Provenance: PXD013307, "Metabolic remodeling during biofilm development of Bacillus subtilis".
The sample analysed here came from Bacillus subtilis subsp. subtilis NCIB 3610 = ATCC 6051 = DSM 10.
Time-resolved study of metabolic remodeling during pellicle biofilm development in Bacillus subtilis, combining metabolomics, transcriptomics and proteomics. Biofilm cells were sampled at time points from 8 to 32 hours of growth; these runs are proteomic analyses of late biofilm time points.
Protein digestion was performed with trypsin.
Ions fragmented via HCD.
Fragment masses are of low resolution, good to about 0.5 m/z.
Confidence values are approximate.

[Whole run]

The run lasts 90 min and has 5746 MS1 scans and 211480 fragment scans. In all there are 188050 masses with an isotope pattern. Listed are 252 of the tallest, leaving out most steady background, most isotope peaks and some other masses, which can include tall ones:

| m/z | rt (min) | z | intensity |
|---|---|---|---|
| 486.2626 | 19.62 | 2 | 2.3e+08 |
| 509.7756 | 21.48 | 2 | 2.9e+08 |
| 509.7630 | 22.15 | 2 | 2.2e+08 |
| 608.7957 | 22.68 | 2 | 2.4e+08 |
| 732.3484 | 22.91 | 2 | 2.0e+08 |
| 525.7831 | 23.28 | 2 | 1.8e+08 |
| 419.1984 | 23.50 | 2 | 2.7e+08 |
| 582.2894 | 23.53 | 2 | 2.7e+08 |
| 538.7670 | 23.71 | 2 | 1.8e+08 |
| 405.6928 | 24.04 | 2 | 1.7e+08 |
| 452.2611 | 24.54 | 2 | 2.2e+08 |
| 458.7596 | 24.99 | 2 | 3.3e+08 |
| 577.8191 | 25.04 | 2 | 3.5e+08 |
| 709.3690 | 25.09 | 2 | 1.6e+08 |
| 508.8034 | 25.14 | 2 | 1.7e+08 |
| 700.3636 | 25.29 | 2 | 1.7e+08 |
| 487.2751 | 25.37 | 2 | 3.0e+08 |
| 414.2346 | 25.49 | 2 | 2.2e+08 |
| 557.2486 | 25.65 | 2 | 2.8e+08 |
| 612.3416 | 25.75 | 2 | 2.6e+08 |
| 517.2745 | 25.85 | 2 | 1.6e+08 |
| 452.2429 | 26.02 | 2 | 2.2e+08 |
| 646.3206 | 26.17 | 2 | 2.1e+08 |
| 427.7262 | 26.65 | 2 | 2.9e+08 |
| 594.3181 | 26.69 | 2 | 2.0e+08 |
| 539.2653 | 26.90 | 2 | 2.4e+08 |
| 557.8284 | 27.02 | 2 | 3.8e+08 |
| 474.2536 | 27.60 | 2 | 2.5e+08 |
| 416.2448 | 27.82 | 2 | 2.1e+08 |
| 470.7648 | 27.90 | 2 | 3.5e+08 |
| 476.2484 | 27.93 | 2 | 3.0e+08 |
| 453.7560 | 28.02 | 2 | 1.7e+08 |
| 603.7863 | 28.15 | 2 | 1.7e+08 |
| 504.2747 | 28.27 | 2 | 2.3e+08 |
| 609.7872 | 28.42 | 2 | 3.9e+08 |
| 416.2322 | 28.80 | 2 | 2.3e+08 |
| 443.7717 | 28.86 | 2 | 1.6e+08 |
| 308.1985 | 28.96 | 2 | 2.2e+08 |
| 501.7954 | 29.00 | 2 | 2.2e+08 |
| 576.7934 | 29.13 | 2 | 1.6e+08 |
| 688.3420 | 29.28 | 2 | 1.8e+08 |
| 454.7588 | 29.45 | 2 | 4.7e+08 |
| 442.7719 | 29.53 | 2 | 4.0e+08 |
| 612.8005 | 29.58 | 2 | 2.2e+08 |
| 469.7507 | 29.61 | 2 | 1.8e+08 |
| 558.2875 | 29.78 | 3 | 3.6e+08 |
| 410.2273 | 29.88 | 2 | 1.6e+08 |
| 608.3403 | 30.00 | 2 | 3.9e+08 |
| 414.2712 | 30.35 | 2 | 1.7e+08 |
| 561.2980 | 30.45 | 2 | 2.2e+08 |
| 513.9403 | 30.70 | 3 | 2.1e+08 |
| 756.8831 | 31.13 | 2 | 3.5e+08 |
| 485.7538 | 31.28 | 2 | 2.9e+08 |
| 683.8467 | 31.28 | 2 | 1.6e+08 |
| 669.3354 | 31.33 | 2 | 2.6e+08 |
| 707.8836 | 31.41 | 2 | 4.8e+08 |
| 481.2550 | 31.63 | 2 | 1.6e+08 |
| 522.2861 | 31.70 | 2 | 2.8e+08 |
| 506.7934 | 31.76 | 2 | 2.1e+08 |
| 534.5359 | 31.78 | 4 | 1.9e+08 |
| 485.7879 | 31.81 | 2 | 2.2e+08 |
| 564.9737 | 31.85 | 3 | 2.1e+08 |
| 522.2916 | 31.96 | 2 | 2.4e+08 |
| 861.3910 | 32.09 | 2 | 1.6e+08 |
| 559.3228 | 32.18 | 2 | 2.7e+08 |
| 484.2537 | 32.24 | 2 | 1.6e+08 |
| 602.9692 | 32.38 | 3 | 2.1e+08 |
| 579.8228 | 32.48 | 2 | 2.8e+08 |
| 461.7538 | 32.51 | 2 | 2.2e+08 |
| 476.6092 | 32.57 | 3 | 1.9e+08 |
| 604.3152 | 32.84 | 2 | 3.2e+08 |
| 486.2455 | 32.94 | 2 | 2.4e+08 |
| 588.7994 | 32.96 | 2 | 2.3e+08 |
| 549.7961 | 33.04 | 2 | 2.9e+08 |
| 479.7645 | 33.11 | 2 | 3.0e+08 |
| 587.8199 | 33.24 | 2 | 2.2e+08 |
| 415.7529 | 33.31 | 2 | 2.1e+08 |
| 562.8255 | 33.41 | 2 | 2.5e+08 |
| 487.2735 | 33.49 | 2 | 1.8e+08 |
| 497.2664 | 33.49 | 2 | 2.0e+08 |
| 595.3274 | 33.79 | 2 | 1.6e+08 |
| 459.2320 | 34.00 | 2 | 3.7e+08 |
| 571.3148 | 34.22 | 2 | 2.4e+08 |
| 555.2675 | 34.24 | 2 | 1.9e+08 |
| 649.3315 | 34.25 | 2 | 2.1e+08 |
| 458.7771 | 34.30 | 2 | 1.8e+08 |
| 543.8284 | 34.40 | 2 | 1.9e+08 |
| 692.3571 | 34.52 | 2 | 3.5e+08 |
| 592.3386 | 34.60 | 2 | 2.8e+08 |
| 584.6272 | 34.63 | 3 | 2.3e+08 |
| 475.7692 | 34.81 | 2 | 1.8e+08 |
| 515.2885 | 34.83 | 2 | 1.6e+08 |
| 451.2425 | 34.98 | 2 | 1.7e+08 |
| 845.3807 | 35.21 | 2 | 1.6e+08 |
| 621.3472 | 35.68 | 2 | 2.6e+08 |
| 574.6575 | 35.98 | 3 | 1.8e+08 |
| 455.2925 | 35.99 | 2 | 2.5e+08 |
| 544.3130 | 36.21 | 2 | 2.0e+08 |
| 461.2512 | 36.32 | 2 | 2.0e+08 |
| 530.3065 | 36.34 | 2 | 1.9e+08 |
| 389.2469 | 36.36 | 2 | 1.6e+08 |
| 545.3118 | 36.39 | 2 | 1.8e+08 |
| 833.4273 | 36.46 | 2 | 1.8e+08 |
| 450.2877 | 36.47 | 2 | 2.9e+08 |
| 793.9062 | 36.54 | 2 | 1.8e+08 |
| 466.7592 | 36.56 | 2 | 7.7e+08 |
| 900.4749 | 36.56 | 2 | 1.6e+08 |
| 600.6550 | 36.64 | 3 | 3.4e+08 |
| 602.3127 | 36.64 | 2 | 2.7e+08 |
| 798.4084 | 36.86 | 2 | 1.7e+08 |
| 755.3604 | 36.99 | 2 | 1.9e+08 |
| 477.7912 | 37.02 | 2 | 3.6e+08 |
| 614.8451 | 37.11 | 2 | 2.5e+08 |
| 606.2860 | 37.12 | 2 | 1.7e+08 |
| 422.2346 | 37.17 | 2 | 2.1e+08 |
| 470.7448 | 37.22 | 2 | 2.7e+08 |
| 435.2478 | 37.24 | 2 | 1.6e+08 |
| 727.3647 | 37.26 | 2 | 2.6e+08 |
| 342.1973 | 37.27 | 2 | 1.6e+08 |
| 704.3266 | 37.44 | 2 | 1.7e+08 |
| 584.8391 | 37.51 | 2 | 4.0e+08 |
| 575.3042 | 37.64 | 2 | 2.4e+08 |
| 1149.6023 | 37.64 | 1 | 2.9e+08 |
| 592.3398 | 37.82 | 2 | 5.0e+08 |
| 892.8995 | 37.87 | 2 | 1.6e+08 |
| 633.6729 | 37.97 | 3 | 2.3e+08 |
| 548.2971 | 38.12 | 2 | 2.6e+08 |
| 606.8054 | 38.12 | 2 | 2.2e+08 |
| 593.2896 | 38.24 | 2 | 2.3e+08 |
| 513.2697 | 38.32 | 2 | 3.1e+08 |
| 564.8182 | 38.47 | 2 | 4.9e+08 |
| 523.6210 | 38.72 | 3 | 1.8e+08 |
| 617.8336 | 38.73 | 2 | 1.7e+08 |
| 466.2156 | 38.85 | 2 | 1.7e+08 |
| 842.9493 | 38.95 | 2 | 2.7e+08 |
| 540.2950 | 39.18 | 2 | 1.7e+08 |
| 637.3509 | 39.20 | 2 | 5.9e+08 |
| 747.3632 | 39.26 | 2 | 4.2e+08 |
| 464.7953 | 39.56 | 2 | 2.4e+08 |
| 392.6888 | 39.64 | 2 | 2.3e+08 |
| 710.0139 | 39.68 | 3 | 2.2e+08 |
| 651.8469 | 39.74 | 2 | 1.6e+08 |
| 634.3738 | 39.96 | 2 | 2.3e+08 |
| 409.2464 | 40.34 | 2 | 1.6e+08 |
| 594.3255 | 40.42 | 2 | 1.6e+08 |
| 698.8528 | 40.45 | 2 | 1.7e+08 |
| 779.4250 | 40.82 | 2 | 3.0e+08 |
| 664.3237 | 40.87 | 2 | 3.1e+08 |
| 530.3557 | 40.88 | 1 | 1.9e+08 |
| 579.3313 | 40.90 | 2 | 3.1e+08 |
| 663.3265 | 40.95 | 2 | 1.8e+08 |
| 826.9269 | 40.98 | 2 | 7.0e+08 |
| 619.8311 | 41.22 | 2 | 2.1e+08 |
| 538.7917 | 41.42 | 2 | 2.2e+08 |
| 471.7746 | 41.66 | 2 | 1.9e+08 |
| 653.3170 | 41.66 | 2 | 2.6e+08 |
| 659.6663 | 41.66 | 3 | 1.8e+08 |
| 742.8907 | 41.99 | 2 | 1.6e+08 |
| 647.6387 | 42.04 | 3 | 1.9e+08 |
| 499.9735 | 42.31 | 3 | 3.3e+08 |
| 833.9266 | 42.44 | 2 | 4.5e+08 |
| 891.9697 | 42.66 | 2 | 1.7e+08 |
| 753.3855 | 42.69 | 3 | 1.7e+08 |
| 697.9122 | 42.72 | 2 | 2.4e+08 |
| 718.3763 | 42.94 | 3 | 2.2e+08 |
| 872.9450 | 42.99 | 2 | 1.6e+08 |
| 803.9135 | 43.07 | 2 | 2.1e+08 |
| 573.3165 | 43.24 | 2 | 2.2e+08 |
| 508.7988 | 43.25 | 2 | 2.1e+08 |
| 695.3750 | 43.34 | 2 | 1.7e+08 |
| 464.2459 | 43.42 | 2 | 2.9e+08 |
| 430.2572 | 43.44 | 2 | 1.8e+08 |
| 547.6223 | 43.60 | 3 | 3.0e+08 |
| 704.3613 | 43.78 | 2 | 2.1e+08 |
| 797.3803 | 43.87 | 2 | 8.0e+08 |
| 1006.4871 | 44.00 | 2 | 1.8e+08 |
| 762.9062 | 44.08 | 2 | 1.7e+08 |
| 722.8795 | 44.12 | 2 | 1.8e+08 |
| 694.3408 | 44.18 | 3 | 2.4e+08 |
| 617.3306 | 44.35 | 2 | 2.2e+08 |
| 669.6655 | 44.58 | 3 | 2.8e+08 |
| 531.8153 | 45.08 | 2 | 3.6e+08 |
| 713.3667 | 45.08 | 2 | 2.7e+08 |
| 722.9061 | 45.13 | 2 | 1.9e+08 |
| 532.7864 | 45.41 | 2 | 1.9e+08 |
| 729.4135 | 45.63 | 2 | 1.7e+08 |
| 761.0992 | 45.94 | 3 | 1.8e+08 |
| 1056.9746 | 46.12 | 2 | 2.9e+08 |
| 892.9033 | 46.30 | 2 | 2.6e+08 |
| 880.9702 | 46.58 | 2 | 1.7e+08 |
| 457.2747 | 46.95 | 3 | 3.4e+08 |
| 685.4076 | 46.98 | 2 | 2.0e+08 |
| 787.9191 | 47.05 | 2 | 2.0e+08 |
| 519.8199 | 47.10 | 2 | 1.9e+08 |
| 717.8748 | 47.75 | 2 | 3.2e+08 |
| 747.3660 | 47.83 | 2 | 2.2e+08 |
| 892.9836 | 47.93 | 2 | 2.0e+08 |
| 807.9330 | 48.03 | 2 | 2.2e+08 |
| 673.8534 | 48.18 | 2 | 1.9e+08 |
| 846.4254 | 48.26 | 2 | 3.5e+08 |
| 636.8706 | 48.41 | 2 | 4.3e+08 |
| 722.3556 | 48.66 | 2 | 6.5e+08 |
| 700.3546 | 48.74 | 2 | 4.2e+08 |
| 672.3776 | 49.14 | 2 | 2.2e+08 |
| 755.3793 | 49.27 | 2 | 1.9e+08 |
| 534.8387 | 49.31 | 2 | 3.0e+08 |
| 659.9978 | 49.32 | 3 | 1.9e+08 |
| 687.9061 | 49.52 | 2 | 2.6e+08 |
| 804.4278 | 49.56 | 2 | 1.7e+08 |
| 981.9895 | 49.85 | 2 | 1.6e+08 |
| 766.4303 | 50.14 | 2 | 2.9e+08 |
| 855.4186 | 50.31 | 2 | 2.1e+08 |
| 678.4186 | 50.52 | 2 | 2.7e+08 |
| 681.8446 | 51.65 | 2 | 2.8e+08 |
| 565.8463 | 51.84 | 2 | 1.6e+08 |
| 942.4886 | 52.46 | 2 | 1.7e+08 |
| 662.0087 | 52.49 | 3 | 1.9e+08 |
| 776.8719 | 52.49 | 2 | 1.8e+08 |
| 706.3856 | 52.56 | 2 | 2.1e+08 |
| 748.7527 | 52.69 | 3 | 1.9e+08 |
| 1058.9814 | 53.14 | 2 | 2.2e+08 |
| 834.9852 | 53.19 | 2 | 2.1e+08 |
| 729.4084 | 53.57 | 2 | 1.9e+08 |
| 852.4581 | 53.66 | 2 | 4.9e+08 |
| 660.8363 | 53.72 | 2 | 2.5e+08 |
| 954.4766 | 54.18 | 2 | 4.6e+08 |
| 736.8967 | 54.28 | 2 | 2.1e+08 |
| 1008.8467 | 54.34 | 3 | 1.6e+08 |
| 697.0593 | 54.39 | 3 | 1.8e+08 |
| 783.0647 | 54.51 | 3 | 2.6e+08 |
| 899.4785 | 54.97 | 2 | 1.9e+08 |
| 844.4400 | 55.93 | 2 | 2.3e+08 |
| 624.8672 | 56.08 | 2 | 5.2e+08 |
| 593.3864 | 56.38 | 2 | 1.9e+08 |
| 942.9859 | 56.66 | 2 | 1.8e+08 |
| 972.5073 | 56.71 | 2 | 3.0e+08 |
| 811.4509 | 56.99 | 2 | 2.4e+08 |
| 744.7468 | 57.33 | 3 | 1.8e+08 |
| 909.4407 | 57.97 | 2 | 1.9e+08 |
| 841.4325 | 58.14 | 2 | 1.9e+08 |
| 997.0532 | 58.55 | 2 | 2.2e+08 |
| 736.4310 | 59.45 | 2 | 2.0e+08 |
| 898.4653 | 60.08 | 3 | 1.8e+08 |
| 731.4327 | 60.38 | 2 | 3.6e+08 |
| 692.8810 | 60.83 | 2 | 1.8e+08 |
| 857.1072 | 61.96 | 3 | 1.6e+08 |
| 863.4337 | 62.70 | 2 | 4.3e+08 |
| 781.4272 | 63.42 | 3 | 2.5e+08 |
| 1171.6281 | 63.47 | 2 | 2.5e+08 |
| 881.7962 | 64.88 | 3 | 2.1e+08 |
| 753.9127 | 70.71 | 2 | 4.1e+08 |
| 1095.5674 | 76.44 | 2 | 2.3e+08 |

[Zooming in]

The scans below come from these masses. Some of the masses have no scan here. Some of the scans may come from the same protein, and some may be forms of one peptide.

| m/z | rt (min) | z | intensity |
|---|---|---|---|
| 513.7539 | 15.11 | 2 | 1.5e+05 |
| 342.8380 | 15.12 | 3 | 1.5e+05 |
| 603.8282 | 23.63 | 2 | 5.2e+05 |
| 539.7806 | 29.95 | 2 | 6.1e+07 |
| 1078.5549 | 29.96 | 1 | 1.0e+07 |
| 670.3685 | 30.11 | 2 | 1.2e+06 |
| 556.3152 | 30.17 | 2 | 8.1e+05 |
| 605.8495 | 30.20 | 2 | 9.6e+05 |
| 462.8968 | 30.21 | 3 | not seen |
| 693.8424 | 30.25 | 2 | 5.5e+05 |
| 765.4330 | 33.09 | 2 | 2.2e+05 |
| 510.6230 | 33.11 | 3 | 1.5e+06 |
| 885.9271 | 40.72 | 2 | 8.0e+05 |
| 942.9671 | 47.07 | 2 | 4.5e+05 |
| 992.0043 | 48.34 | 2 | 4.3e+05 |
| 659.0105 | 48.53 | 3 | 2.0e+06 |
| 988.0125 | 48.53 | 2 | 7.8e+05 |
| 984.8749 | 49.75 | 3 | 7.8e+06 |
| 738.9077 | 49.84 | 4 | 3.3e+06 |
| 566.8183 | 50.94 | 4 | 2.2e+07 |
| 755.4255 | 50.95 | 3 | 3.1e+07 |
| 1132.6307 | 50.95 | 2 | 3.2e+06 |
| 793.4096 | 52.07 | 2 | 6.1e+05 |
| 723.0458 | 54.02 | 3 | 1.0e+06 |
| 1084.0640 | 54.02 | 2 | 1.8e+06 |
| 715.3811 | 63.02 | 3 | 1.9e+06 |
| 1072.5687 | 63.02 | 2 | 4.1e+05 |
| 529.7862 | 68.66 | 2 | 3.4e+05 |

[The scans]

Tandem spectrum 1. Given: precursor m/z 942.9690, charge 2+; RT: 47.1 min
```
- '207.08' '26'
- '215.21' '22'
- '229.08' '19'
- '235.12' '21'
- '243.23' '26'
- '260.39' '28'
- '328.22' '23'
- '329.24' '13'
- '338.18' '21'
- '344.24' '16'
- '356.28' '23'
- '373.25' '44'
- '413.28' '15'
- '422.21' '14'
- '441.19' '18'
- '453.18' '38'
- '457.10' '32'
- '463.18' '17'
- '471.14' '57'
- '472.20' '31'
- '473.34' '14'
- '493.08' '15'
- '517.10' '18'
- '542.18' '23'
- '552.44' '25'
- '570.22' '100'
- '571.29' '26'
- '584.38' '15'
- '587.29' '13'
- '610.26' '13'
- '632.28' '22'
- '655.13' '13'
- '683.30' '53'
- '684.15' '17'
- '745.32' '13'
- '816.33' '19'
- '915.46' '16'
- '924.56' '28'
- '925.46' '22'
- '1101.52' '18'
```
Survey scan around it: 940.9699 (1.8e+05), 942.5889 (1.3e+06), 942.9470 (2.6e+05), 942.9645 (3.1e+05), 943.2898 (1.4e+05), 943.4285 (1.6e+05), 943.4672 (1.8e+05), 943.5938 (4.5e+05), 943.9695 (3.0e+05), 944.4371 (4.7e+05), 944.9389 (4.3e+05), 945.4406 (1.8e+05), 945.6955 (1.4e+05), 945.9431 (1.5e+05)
Candidate peptides:
- AYEEAGYSVVAIDLEAGK, 90%
Protein: Putative cysteine protease YraA (yraA, O06006)
Peaks accounted for:
mz,ion
517.10,y5+
632.28,y6+
745.32,y7+
816.33,y8+
915.46,y9+
1101.52,y11+
235.12,b2+
493.08,b4+
207.08,a2+

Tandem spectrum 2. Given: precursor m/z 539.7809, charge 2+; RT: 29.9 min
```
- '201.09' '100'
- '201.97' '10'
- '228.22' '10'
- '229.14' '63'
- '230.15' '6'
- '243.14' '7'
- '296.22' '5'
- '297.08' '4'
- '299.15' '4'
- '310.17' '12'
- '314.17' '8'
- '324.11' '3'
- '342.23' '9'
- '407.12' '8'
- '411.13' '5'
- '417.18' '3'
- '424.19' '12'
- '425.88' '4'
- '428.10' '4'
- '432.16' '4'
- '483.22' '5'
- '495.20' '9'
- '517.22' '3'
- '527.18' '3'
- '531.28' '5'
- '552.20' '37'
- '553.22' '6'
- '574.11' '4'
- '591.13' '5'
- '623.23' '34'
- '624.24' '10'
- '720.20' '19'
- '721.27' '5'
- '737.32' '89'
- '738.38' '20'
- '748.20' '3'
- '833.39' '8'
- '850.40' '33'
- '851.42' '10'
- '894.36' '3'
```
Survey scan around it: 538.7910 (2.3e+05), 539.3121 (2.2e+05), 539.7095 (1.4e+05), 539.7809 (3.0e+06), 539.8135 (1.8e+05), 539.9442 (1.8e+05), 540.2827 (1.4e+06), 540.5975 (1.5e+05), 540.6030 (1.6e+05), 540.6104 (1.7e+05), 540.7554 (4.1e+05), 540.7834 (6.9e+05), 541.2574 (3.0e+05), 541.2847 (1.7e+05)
Candidate peptides:
- DLINAGANYK, 99%
Protein: Putative cysteine protease YraA (yraA, O06006)
Peaks accounted for:
mz,ion
310.17,y2+
424.19,y3+
495.20,y4+
552.20,y5+
623.23,y6+
737.32,y7+
850.40,y8+
425.88,y8++
229.14,b2+
342.23,b3+
527.18,b5+
407.12,y3-NH3+
720.20,y7-NH3+
833.39,y8-NH3+
324.11,b3-H2O+
201.09,a2+
314.17,a3+
553.22,y5+ isotope
624.24,y6+ isotope
721.27,y7-NH3+ isotope
738.38,y7+ isotope
851.42,y8+ isotope

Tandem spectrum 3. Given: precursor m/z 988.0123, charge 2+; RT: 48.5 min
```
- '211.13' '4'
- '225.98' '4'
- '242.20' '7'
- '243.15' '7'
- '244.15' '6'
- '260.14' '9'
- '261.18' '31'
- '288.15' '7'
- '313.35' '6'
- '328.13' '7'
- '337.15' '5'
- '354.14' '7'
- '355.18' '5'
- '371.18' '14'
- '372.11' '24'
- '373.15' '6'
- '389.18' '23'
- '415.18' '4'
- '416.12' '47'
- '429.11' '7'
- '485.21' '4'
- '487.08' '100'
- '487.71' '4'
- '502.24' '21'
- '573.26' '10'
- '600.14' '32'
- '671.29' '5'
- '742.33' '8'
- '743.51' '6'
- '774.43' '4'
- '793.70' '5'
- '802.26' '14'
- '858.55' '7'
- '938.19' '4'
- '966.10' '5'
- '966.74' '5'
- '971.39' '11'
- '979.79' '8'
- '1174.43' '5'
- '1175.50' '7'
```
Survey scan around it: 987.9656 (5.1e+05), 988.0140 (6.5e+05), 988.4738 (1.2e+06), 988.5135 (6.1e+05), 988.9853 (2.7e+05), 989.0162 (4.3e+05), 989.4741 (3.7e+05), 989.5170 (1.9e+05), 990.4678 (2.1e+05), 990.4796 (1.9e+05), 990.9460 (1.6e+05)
Candidate peptides:
- TPDDLEAFNRESLNLLK, 90%
Protein: Putative cysteine protease YraA (yraA, O06006)
Peaks accounted for:
mz,ion
260.14,y2+
600.14,y5+
429.11,b4+
671.29,b6+
742.33,b7+
802.26,b14++
242.20,y2-H2O+
243.15,y2-NH3+
487.08,y4+ or y8++

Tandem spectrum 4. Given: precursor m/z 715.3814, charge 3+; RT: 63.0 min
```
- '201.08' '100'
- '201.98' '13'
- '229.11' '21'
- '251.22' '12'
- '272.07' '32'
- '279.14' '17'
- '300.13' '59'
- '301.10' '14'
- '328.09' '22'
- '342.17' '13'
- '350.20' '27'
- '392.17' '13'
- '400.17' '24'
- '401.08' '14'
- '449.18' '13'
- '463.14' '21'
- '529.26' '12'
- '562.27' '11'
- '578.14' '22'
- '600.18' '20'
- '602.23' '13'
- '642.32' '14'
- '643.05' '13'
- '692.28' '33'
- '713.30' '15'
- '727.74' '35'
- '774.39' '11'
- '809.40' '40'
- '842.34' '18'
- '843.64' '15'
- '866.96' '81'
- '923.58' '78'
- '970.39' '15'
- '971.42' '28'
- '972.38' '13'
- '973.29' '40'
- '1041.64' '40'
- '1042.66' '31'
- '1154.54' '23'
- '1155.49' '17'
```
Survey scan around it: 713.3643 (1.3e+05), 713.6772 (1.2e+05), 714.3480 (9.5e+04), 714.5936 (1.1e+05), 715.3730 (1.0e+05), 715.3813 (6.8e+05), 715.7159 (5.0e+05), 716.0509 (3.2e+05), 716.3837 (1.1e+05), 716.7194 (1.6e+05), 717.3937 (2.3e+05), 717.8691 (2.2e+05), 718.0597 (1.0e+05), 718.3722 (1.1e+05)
Candidate peptides:
- AEVLDYAVELAQELAEKPR, 99%
Protein: Bacillaene synthase decarboxylase PksI (pksI, P40802)
Peaks accounted for:
mz,ion
272.07,y2+
400.17,y3+
529.26,y4+
600.18,y5+
713.30,y6+
842.34,y7+
970.39,y8+
1041.64,y9+
1154.54,y10+
642.32,y11++
692.28,y12++
727.74,y13++
809.40,y14++
201.08,b2+
300.13,b3+
578.14,y15+++ or y10++
1042.66,y9+ isotope
1155.49,y10+ isotope

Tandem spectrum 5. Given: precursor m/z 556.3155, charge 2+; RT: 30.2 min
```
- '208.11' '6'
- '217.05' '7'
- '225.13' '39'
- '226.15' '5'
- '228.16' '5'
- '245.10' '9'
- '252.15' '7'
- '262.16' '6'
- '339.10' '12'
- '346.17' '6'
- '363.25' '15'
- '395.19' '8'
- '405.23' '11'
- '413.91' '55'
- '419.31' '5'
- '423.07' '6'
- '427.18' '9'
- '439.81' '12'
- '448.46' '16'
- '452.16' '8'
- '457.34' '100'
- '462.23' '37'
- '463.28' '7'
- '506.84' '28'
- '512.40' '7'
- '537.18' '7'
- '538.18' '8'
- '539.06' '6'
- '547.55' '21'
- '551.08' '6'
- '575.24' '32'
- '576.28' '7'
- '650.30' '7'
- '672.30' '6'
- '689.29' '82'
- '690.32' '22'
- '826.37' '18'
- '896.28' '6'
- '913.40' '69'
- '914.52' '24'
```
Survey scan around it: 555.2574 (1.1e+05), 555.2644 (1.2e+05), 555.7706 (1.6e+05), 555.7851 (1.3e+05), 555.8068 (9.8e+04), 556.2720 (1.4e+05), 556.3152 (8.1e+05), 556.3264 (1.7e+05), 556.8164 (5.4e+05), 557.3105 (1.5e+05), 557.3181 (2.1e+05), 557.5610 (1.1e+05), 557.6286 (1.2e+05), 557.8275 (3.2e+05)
Candidate peptides:
- VVSHNIVTSR, 99%
Protein: Putative cysteine protease YraA (yraA, O06006)
Peaks accounted for:
mz,ion
262.16,y2+
363.25,y3+
462.23,y4+
575.24,y5+
689.29,y6+
826.37,y7+
413.91,y7++
913.40,y8+
457.34,y8++
506.84,y9++
423.07,b4+
537.18,b5+
650.30,b6+
245.10,y2-NH3+
346.17,y3-NH3+
672.30,y6-NH3+
405.23,b4-H2O+
395.19,a4+
547.55,parent-H2O++
463.28,y4+ isotope
576.28,y5+ isotope
690.32,y6+ isotope
914.52,y8+ isotope

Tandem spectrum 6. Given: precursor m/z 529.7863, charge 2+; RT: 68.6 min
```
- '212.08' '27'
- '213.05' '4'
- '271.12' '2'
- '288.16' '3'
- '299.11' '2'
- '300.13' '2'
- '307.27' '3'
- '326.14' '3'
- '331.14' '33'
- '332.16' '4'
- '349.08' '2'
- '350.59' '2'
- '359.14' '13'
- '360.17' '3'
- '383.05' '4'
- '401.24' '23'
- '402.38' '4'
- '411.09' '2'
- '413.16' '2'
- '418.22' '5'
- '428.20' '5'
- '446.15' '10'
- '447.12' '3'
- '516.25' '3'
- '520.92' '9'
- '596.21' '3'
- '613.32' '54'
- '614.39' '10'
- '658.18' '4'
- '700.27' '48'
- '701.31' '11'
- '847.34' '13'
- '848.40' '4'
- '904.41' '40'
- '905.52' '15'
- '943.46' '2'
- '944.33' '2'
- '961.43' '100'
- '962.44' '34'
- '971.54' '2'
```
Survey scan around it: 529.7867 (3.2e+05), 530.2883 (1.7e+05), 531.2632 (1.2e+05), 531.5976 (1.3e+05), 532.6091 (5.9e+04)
Candidate peptides:
- PGGFSPDLLR, 99%
Protein: Putative cysteine protease YraA (yraA, O06006)
Peaks accounted for:
mz,ion
288.16,y2+
401.24,y3+
516.25,y4+
613.32,y5+
307.27,y5++
700.27,y6+
847.34,y7+
904.41,y8+
961.43,y9+
212.08,b3+
359.14,b4+
446.15,b5+
658.18,b7+
271.12,y2-NH3+
596.21,y5-NH3+
943.46,y9-H2O+
428.20,b5-H2O+
331.14,a4+
418.22,a5+
520.92,parent-H2O++
360.17,b4+ isotope
402.38,y3+ isotope
447.12,b5+ isotope
614.39,y5+ isotope
701.31,y6+ isotope
848.40,y7+ isotope
905.52,y8+ isotope
944.33,y9-H2O+ isotope
962.44,y9+ isotope

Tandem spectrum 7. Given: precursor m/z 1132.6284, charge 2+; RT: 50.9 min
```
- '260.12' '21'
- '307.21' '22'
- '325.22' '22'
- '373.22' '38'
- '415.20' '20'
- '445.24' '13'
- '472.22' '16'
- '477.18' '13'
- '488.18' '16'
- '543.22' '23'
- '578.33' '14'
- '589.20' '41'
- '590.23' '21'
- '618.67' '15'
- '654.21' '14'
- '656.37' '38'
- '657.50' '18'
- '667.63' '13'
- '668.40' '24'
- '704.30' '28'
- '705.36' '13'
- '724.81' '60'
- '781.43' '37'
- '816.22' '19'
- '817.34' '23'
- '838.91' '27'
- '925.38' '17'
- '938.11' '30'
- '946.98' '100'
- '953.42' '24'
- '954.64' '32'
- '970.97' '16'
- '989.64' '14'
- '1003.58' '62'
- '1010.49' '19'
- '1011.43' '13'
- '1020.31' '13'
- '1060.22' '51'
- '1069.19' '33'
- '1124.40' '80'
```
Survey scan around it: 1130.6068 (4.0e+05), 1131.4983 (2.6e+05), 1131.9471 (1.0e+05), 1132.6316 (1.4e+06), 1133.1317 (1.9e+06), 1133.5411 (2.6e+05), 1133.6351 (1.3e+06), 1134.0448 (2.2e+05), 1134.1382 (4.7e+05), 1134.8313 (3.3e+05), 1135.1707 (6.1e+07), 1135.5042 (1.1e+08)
Candidate peptides:
- KPVFAIC[Carbamidomethyl]HGPQVLIDTDLLK, 99%
Protein: Putative cysteine protease YraA (yraA, O06006)
Peaks accounted for:
mz,ion
260.12,y2+
373.22,y3+
488.18,y4+
589.20,y5+
704.30,y6+
817.34,y7+
724.81,y13++
970.97,y17++
325.22,b3+
472.22,b4+
543.22,b5+
656.37,b6+
816.22,b7+
953.42,b8+
1010.49,b9+
307.21,b3-H2O+
925.38,a8+
1124.40,parent-NH3++
590.23,y5+ isotope
657.50,b6+ isotope
705.36,y6+ isotope
1011.43,b9+ isotope

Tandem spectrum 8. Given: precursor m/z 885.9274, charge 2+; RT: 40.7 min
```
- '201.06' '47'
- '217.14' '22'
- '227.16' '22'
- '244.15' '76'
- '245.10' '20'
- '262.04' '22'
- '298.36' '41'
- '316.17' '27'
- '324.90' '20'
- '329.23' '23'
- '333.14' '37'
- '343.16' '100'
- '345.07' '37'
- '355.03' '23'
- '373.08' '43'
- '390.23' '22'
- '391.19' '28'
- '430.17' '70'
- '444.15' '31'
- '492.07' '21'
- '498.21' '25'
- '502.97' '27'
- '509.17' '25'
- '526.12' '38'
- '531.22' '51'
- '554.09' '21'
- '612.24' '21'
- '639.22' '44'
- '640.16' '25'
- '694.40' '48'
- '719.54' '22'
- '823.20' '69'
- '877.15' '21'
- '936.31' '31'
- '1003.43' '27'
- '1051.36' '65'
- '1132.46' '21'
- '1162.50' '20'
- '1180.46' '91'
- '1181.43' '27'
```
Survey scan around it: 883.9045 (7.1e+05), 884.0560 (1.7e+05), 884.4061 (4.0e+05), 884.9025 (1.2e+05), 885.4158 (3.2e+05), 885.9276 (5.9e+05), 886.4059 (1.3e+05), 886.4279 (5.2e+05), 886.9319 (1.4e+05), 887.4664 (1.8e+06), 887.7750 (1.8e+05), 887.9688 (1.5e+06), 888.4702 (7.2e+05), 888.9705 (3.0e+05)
Candidate peptides:
- VTDQFEDIEYTSPVK, 99%
Protein: Putative cysteine protease YraA (yraA, O06006)
Peaks accounted for:
mz,ion
343.16,y3+
430.17,y4+
531.22,y5+
694.40,y6+
823.20,y7+
936.31,y8+
1051.36,y9+
526.12,y9++
1180.46,y10+
201.06,b2+
316.17,b3+
444.15,b4+
1162.50,y10-H2O+
877.15,parent-H2O++
1181.43,y10+ isotope

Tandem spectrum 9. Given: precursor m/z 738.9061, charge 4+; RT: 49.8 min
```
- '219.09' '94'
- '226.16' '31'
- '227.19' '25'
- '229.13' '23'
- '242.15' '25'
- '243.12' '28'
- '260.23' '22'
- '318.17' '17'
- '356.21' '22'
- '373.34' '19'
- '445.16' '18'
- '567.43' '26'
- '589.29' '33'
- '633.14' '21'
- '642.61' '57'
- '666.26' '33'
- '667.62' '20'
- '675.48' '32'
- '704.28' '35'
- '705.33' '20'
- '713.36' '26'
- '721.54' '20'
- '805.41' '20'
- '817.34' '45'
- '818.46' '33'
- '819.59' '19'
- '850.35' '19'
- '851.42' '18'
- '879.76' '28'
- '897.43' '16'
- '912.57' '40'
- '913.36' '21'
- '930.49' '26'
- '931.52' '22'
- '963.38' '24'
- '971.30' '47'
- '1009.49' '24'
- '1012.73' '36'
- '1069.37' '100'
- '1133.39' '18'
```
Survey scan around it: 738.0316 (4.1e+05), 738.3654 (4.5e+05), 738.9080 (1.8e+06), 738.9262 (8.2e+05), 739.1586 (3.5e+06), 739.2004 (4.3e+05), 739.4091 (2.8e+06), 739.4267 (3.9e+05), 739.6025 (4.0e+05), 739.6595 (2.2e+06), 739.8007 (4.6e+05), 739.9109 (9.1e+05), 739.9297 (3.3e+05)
Compared with scan 7, the neutral mass is about 688.35 Da heavier. The peaks in common include that scan's y2+, y3+, y5+ and y6+.
Candidate peptides:
- AFVENKKPVFAIC[Carbamidomethyl]HGPQVLIDTDLLK, 90%
Protein: Putative cysteine protease YraA (yraA, O06006)
Peaks accounted for:
mz,ion
260.23,y2+
373.34,y3+
589.29,y5+
704.28,y6+
930.49,y8+
805.41,y14++
219.09,b2+
318.17,b3+
850.35,b15++
242.15,y2-H2O+
243.12,y2-NH3+
356.21,y3-NH3+
817.34,y7+ or b7+
897.43,b8-NH3+ or y16++
912.57,y24+++ or y8-H2O+
705.33,y6+ isotope

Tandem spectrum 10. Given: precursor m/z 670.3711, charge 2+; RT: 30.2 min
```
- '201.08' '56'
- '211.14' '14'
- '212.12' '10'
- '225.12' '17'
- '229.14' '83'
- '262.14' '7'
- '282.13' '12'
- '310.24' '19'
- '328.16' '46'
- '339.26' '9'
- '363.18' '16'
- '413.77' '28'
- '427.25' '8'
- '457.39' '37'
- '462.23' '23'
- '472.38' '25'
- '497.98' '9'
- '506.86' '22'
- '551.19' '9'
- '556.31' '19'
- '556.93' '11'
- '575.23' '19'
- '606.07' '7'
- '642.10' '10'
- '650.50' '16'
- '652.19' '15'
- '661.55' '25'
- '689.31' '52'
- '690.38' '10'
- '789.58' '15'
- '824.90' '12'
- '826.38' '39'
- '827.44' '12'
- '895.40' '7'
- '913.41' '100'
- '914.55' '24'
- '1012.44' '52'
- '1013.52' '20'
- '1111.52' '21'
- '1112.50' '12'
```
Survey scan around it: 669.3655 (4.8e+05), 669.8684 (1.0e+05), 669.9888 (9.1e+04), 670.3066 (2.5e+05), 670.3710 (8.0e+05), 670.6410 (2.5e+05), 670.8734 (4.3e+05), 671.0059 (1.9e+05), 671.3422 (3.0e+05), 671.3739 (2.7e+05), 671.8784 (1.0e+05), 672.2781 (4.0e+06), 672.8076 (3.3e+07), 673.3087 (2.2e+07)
Against scan 5, this peptide measures about 228.11 Da heavier. Shared peaks include scan 5's y4+, y5+, y6+, y7+, y7++, y8+, y8++ and y9++.
Candidate peptides:
- EVVVSHNIVTSR, 99%
Protein: Putative cysteine protease YraA (yraA, O06006)
Peaks accounted for:
mz,ion
262.14,y2+
363.18,y3+
462.23,y4+
575.23,y5+
689.31,y6+
826.38,y7+
413.77,y7++
913.41,y8+
457.39,y8++
1012.44,y9+
506.86,y9++
1111.52,y10+
556.31,y10++
606.07,y11++
229.14,b2+
328.16,b3+
427.25,b4+
895.40,y8-H2O+
211.14,b2-H2O+
310.24,b3-H2O+
201.08,a2+
661.55,parent-H2O++
690.38,y6+ isotope
827.44,y7+ isotope
914.55,y8+ isotope
1013.52,y9+ isotope
1112.50,y10+ isotope

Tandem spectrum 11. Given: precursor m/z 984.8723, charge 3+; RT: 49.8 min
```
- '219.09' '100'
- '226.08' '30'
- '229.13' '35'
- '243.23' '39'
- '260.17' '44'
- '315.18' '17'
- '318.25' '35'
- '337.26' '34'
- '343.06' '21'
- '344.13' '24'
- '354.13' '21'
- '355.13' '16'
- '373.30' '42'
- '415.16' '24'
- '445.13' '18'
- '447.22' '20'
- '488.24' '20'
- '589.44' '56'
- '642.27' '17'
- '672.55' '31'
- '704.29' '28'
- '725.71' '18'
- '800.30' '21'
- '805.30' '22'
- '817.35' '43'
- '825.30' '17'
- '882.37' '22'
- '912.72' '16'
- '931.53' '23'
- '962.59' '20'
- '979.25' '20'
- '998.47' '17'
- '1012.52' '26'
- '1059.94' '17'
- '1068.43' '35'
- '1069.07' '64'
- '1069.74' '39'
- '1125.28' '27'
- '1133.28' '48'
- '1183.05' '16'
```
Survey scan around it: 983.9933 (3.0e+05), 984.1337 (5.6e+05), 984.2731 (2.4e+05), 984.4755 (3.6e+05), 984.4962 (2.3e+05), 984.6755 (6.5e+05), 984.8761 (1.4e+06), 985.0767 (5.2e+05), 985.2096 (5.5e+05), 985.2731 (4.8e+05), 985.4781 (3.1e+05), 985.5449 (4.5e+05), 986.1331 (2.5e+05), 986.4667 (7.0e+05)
The same neutral mass as scan 9, in a different charge state and at about the same time. Shared peaks include that scan's b2+, b3+, y2+, y3+, y5+, y6+ and y14++.
Candidate peptides:
- AFVENKKPVFAIC[Carbamidomethyl]HGPQVLIDTDLLK, 99%
Protein: Putative cysteine protease YraA (yraA, O06006)
Peaks accounted for:
mz,ion
260.17,y2+
373.30,y3+
488.24,y4+
589.44,y5+
704.29,y6+
805.30,y14++
219.09,b2+
318.25,b3+
447.22,b4+
962.59,b17++
642.27,b17+++
1125.28,b20++
1183.05,b21++
800.30,b7-NH3+ or y7-NH3+
817.35,y7+ or b7+
1012.52,b18++ or y9-NH3+
1068.43,y19++ or b19++
979.25,parent-H2O+++

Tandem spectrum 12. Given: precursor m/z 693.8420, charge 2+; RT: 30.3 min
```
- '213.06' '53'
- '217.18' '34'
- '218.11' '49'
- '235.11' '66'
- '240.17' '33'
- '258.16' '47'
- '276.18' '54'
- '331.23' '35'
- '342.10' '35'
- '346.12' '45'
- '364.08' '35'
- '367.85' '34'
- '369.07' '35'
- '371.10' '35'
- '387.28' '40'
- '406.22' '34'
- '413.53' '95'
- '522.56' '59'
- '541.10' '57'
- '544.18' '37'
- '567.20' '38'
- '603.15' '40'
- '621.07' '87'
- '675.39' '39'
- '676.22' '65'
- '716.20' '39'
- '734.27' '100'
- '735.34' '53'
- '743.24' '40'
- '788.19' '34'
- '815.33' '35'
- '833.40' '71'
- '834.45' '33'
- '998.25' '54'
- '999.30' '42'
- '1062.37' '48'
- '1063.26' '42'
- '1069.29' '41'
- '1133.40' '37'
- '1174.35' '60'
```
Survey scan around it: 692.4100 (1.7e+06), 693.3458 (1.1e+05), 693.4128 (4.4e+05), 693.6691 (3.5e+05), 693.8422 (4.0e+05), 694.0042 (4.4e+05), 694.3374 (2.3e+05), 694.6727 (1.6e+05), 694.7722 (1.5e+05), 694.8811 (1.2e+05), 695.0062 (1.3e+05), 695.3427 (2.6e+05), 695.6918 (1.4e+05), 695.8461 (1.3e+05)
Candidate peptides:
- VIEQELMMHEK, 99%
Protein: Bacillaene synthase decarboxylase PksI (pksI, P40802)
Peaks accounted for:
mz,ion
276.18,y2+
544.18,y4+
675.39,y5+
788.19,y6+
1174.35,y9+
213.06,b2+
342.10,b3+

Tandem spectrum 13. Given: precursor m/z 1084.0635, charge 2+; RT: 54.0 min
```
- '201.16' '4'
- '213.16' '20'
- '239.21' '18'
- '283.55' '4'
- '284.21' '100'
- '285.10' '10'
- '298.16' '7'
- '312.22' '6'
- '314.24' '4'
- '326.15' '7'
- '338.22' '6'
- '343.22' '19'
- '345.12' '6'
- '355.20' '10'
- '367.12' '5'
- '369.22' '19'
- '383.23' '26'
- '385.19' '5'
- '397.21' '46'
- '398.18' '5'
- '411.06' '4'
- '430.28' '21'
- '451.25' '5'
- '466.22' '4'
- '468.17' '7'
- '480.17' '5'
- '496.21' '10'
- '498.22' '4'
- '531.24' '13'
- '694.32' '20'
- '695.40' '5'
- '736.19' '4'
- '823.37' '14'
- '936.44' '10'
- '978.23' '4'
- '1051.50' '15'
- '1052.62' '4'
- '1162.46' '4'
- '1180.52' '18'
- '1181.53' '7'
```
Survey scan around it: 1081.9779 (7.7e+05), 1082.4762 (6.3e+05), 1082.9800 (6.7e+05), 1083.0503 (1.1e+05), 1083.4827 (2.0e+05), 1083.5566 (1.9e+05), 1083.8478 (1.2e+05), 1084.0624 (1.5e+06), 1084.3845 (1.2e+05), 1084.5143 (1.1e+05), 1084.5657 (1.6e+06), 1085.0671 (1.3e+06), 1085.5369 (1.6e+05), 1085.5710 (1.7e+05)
Relative to scan 8, the neutral mass is about 396.27 Da heavier. Recurring here: that scan's y3+, y4+, y5+, y8+, y9+ and y10+.
Candidate peptides:
- IAVLVTDQFEDIEYTSPVK, 98%
Protein: Putative cysteine protease YraA (yraA, O06006)
Peaks accounted for:
mz,ion
343.22,y3+
430.28,y4+
531.24,y5+
936.44,y8+
1051.50,y9+
1180.52,y10+
284.21,b3+
397.21,b4+
496.21,b5+
326.15,y3-NH3+
1162.46,y10-H2O+
369.22,a4+
468.17,a5+
694.32,y6+ or b7-H2O+
823.37,y7+ or b8-NH3+
398.18,b4+ isotope
1052.62,y9+ isotope
1181.53,y10+ isotope

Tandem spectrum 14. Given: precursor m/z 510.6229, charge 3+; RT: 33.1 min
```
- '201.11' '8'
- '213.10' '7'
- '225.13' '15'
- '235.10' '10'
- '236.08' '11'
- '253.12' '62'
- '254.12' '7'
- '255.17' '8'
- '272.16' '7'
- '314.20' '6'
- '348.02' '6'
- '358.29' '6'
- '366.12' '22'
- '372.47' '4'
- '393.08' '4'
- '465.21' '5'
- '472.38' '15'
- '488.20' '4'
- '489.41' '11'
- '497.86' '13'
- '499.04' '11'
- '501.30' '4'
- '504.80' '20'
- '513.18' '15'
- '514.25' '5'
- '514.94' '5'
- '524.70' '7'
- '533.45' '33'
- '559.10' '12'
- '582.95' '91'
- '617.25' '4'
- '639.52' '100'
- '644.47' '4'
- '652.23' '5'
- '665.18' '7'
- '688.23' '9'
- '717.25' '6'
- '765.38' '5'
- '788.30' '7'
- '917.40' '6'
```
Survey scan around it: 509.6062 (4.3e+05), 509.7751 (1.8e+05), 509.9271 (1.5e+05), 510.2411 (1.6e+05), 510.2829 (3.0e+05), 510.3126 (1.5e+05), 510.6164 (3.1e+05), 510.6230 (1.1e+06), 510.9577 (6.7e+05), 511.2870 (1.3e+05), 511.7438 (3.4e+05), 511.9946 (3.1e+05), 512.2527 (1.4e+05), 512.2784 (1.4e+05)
Candidate peptides:
- DHLVAPLRDQLPR, 99%
Protein: Bacillaene synthase decarboxylase PksI (pksI, P40802)
Peaks accounted for:
mz,ion
272.16,y2+
513.18,y4+
497.86,y8++
533.45,y9++
582.95,y10++
639.52,y11++
472.38,y12+++
253.12,b2+
366.12,b3+
465.21,b4+
255.17,y2-NH3+
235.10,b2-H2O+
225.13,a2+
504.80,parent-H2O+++
514.25,y4+ isotope

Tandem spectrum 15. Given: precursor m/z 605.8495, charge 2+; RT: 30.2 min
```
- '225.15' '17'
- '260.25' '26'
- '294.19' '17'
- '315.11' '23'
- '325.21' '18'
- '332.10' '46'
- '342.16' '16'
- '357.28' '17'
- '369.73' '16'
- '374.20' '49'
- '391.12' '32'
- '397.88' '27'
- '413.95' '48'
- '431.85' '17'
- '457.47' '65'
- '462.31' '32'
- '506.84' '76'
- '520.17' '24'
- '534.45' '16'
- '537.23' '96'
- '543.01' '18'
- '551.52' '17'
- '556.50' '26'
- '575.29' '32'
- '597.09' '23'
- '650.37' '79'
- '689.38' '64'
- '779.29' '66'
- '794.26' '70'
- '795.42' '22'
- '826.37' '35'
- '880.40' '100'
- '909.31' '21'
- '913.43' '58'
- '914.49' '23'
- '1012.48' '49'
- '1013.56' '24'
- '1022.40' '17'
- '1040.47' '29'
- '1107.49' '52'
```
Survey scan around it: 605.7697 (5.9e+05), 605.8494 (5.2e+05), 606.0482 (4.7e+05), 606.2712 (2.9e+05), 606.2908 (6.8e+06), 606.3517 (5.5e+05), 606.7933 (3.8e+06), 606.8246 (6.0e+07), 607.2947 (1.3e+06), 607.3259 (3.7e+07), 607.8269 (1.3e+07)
Against scan 5, the neutral mass is about 99.07 Da heavier. The peaks in common include that scan's y4+, y5+, y6+, y7+, y7++, y8+, y8++ and y9++.
Candidate peptides:
- VVVSHNIVTSR, 99%
Protein: Putative cysteine protease YraA (yraA, O06006)
Peaks accounted for:
mz,ion
462.31,y4+
575.29,y5+
689.38,y6+
826.37,y7+
413.95,y7++
913.43,y8+
457.47,y8++
1012.48,y9+
506.84,y9++
556.50,y10++
357.28,a4+
597.09,parent-H2O++
914.49,y8+ isotope
1013.56,y9+ isotope

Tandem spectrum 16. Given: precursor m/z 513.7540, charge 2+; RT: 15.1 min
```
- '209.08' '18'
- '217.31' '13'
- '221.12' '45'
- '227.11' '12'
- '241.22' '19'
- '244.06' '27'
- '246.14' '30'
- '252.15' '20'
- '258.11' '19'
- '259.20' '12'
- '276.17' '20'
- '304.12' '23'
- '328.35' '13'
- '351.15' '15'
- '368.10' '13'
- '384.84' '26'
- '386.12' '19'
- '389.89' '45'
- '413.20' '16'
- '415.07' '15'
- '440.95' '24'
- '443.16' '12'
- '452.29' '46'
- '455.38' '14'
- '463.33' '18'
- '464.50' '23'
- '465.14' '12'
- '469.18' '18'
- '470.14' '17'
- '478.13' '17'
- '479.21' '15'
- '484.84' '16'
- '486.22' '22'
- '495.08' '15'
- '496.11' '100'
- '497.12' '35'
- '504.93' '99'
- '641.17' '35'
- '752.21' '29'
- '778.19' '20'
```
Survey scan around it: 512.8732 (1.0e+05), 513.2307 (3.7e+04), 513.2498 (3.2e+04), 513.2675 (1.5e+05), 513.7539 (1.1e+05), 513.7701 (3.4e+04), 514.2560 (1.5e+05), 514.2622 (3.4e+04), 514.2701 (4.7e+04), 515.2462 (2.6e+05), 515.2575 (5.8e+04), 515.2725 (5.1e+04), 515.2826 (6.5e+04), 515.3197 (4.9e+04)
Candidate peptides:
- TFHHEEVK, 99%
Protein: Bacillaene synthase decarboxylase PksI (pksI, P40802)
Peaks accounted for:
mz,ion
246.14,y2+
641.17,y5+
778.19,y6+
389.89,y6++
463.33,y7++
386.12,b3+
368.10,b3-H2O+
221.12,a2+
504.93,parent-H2O++

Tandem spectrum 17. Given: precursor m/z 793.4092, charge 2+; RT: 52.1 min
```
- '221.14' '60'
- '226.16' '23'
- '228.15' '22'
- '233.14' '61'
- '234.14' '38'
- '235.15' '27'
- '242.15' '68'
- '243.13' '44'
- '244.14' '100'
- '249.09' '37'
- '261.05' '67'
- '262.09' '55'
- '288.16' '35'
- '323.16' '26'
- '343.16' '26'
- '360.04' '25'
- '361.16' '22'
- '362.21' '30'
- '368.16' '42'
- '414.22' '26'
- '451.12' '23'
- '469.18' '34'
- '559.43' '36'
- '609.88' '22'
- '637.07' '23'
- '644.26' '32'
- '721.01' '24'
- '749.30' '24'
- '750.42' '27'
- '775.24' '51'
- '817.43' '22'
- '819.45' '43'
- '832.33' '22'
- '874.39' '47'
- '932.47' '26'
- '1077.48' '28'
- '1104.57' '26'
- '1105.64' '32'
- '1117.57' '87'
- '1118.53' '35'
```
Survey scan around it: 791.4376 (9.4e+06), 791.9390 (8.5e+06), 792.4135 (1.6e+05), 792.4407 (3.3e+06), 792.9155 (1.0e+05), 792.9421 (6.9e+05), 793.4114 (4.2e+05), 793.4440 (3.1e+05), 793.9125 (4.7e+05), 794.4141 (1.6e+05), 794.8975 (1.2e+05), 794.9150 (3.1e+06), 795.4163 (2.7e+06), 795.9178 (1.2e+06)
Candidate peptides:
- YGFTPGMGATFIVPK, 99%
Protein: Bacillaene synthase decarboxylase PksI (pksI, P40802)
Peaks accounted for:
mz,ion
244.14,y2+
343.16,y3+
832.33,y8+
1117.57,y11+
559.43,y11++
609.88,y12++
221.14,b2+
368.16,b3+
469.18,b4+
226.16,y2-H2O+
451.12,b4-H2O+
1118.53,y11+ isotope

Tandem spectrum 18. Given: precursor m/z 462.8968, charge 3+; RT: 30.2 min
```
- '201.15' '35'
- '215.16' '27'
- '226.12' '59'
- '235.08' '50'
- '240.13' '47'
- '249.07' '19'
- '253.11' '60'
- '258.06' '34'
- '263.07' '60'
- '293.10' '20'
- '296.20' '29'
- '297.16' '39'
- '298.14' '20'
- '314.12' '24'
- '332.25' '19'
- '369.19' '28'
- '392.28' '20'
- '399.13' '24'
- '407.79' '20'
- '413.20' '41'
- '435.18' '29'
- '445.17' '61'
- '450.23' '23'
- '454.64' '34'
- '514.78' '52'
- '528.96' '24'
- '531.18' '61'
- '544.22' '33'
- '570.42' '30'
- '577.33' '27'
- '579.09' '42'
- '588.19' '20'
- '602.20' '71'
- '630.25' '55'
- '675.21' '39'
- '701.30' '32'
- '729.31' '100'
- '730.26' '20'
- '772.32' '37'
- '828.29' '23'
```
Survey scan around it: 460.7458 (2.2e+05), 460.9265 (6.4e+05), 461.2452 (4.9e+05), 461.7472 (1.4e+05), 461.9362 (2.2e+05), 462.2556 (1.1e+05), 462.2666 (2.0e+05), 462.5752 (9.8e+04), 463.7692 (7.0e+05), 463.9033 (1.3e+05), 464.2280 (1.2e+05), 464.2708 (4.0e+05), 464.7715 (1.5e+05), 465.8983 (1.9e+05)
Candidate peptides:
- VIEQELMMHEK, 90%
Protein: Bacillaene synthase decarboxylase PksI (pksI, P40802)
Peaks accounted for:
mz,ion
413.20,y3+
544.22,y4+
675.21,y5+
226.12,y5+++
588.19,y9++
392.28,y9+++
450.23,y7-H2O++
314.12,a3+

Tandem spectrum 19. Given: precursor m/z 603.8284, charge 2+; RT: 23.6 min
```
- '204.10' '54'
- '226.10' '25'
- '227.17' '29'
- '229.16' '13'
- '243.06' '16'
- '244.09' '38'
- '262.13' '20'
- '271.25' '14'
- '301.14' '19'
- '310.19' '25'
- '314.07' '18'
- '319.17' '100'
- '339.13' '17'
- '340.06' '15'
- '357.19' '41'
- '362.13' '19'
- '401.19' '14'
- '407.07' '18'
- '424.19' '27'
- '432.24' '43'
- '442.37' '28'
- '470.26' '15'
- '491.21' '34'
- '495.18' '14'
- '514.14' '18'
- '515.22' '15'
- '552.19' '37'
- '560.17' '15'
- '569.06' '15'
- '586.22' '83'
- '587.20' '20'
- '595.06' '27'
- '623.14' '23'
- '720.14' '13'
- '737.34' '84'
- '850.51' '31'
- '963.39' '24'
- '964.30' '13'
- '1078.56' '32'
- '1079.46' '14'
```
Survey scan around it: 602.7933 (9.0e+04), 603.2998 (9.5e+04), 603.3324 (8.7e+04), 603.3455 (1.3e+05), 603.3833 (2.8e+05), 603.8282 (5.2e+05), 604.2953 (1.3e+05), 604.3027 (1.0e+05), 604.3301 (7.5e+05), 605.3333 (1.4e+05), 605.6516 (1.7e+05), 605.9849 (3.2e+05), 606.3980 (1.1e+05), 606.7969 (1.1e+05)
Relative to scan 2, this peptide measures about 128.10 Da heavier. Shared peaks include that scan's y2+, y3+, y4+, y5+, y6+, y7+ and y8+. Shifted by that mass: that scan's b2+ to 357.19 (b3+ here), b3+ to 470.26 (b4+ here).
Candidate peptides:
- KDLINAGANYK, 99%
Protein: Putative cysteine protease YraA (yraA, O06006)
Peaks accounted for:
mz,ion
310.19,y2+
424.19,y3+
495.18,y4+
552.19,y5+
623.14,y6+
737.34,y7+
850.51,y8+
963.39,y9+
1078.56,y10+
244.09,b2+
357.19,b3+
470.26,b4+
226.10,b2-H2O+
227.17,b2-NH3+
339.13,b3-H2O+
442.37,a4+
595.06,parent-H2O++
964.30,y9+ isotope
1079.46,y10+ isotope

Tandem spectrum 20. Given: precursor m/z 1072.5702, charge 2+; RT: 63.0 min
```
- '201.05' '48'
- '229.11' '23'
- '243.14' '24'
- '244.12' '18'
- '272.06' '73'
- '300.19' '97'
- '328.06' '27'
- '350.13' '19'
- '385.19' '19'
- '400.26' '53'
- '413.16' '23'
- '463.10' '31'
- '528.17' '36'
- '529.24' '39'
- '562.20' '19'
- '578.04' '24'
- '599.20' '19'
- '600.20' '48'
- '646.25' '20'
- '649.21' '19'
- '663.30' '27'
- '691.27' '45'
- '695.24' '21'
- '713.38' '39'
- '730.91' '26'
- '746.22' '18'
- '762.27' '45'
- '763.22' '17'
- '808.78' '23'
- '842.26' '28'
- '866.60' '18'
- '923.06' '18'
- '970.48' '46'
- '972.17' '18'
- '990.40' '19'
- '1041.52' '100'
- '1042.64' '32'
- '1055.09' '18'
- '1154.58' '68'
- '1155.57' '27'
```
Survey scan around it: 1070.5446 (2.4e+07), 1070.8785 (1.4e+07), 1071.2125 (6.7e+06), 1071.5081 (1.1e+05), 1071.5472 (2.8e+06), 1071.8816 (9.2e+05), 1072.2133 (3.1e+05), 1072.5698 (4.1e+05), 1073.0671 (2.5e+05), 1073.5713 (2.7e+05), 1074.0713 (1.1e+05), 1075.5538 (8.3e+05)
Same neutral mass as scan 4, at another charge and at about the same time. Recurring here: that scan's b3+, y3+, y4+, y5+, y6+, y8+, y9+ and y10+.
Candidate peptides:
- AEVLDYAVELAQELAEKPR, 99%
Protein: Bacillaene synthase decarboxylase PksI (pksI, P40802)
Peaks accounted for:
mz,ion
400.26,y3+
529.24,y4+
600.20,y5+
713.38,y6+
970.48,y8+
1041.52,y9+
1154.58,y10+
578.04,y10++
808.78,y14++
866.60,y15++
923.06,y16++
201.05,b2+
300.19,b3+
413.16,b4+
528.17,b5+
691.27,b6+
762.27,b7+
990.40,b9+
385.19,a4+
663.30,a6+
272.06,y2+ or a3+
763.22,b7+ isotope
1042.64,y9+ isotope
1155.57,y10+ isotope

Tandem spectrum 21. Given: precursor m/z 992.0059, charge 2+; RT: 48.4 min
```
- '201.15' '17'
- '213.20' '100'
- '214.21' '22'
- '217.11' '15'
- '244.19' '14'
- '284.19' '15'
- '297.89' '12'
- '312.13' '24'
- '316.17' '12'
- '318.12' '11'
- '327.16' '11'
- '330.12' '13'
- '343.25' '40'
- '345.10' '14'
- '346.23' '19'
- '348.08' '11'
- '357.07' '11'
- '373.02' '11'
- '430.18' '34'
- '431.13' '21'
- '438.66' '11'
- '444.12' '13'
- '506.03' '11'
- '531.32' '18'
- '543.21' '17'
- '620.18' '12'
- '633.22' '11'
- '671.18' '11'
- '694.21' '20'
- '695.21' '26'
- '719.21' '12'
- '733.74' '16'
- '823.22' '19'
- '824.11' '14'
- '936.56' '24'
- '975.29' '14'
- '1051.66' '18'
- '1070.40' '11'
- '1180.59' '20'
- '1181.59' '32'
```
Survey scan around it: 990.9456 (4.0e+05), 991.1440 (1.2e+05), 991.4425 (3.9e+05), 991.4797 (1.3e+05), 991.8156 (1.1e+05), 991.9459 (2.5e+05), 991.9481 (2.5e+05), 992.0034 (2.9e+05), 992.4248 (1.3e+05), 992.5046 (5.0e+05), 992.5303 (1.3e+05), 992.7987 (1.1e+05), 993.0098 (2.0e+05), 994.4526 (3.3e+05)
Relative to scan 13, the neutral mass is about 184.12 Da lighter. Shared peaks include that scan's y3+, y4+, y5+, y8+, y9+ and y10+. Shifted by that mass: scan 13's b4+ to 213.20 (b2+ here), b5+ to 312.13 (b3+ here).
Candidate peptides:
- VLVTDQFEDIEYTSPVK, 99%
Protein: Putative cysteine protease YraA (yraA, O06006)
Peaks accounted for:
mz,ion
343.25,y3+
430.18,y4+
531.32,y5+
694.21,y6+
823.22,y7+
936.56,y8+
1051.66,y9+
1180.59,y10+
213.20,b2+
312.13,b3+
284.19,a3+

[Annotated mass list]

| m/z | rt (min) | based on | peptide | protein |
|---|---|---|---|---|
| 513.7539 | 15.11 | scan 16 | TFHHEEVK | pksI |
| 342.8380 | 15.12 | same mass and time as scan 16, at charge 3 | TFHHEEVK | pksI |
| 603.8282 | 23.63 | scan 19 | KDLINAGANYK | yraA |
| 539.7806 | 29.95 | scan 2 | DLINAGANYK | yraA |
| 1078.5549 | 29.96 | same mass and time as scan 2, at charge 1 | DLINAGANYK | yraA |
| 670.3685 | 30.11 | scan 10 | EVVVSHNIVTSR | yraA |
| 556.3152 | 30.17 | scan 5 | VVSHNIVTSR | yraA |
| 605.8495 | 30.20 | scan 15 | VVVSHNIVTSR | yraA |
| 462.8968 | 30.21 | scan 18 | VIEQELMMHEK | pksI |
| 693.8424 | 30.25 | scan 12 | VIEQELMMHEK | pksI |
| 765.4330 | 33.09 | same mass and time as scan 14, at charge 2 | DHLVAPLRDQLPR | pksI |
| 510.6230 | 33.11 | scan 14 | DHLVAPLRDQLPR | pksI |
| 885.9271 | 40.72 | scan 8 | VTDQFEDIEYTSPVK | yraA |
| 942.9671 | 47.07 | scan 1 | AYEEAGYSVVAIDLEAGK | yraA |
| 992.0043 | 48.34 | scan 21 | VLVTDQFEDIEYTSPVK | yraA |
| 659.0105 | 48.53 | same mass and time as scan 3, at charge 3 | TPDDLEAFNRESLNLLK | yraA |
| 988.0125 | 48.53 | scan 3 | TPDDLEAFNRESLNLLK | yraA |
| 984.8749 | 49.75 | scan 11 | AFVENKKPVFAIC[Carbamidomethyl]HGPQVLIDTDLLK | yraA |
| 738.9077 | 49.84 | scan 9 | AFVENKKPVFAIC[Carbamidomethyl]HGPQVLIDTDLLK | yraA |
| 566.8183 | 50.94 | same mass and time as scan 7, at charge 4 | KPVFAIC[Carbamidomethyl]HGPQVLIDTDLLK | yraA |
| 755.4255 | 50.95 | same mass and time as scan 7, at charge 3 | KPVFAIC[Carbamidomethyl]HGPQVLIDTDLLK | yraA |
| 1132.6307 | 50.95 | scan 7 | KPVFAIC[Carbamidomethyl]HGPQVLIDTDLLK | yraA |
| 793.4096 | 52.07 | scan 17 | YGFTPGMGATFIVPK | pksI |
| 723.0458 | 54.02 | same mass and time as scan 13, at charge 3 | IAVLVTDQFEDIEYTSPVK | yraA |
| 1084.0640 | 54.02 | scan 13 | IAVLVTDQFEDIEYTSPVK | yraA |
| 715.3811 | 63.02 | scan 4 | AEVLDYAVELAQELAEKPR | pksI |
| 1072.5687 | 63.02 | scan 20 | AEVLDYAVELAQELAEKPR | pksI |
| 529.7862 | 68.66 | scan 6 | PGGFSPDLLR | yraA |

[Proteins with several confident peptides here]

- Scans 1, 2, 3, 5, 6, 7, 8, 9, 10, 11, 13, 15, 19 and 21: 13 peptides of Putative cysteine protease YraA (yraA, O06006). These scans cover residues 5-41, 71-80, 91-116, 128-138 and 141-169 of its 169 residues.
- Scans 4, 12, 14, 16, 17, 18 and 20: 5 peptides of Bacillaene synthase decarboxylase PksI (pksI, P40802). These scans cover residues 134-148, 183-201 and 209-240 of its 249 residues.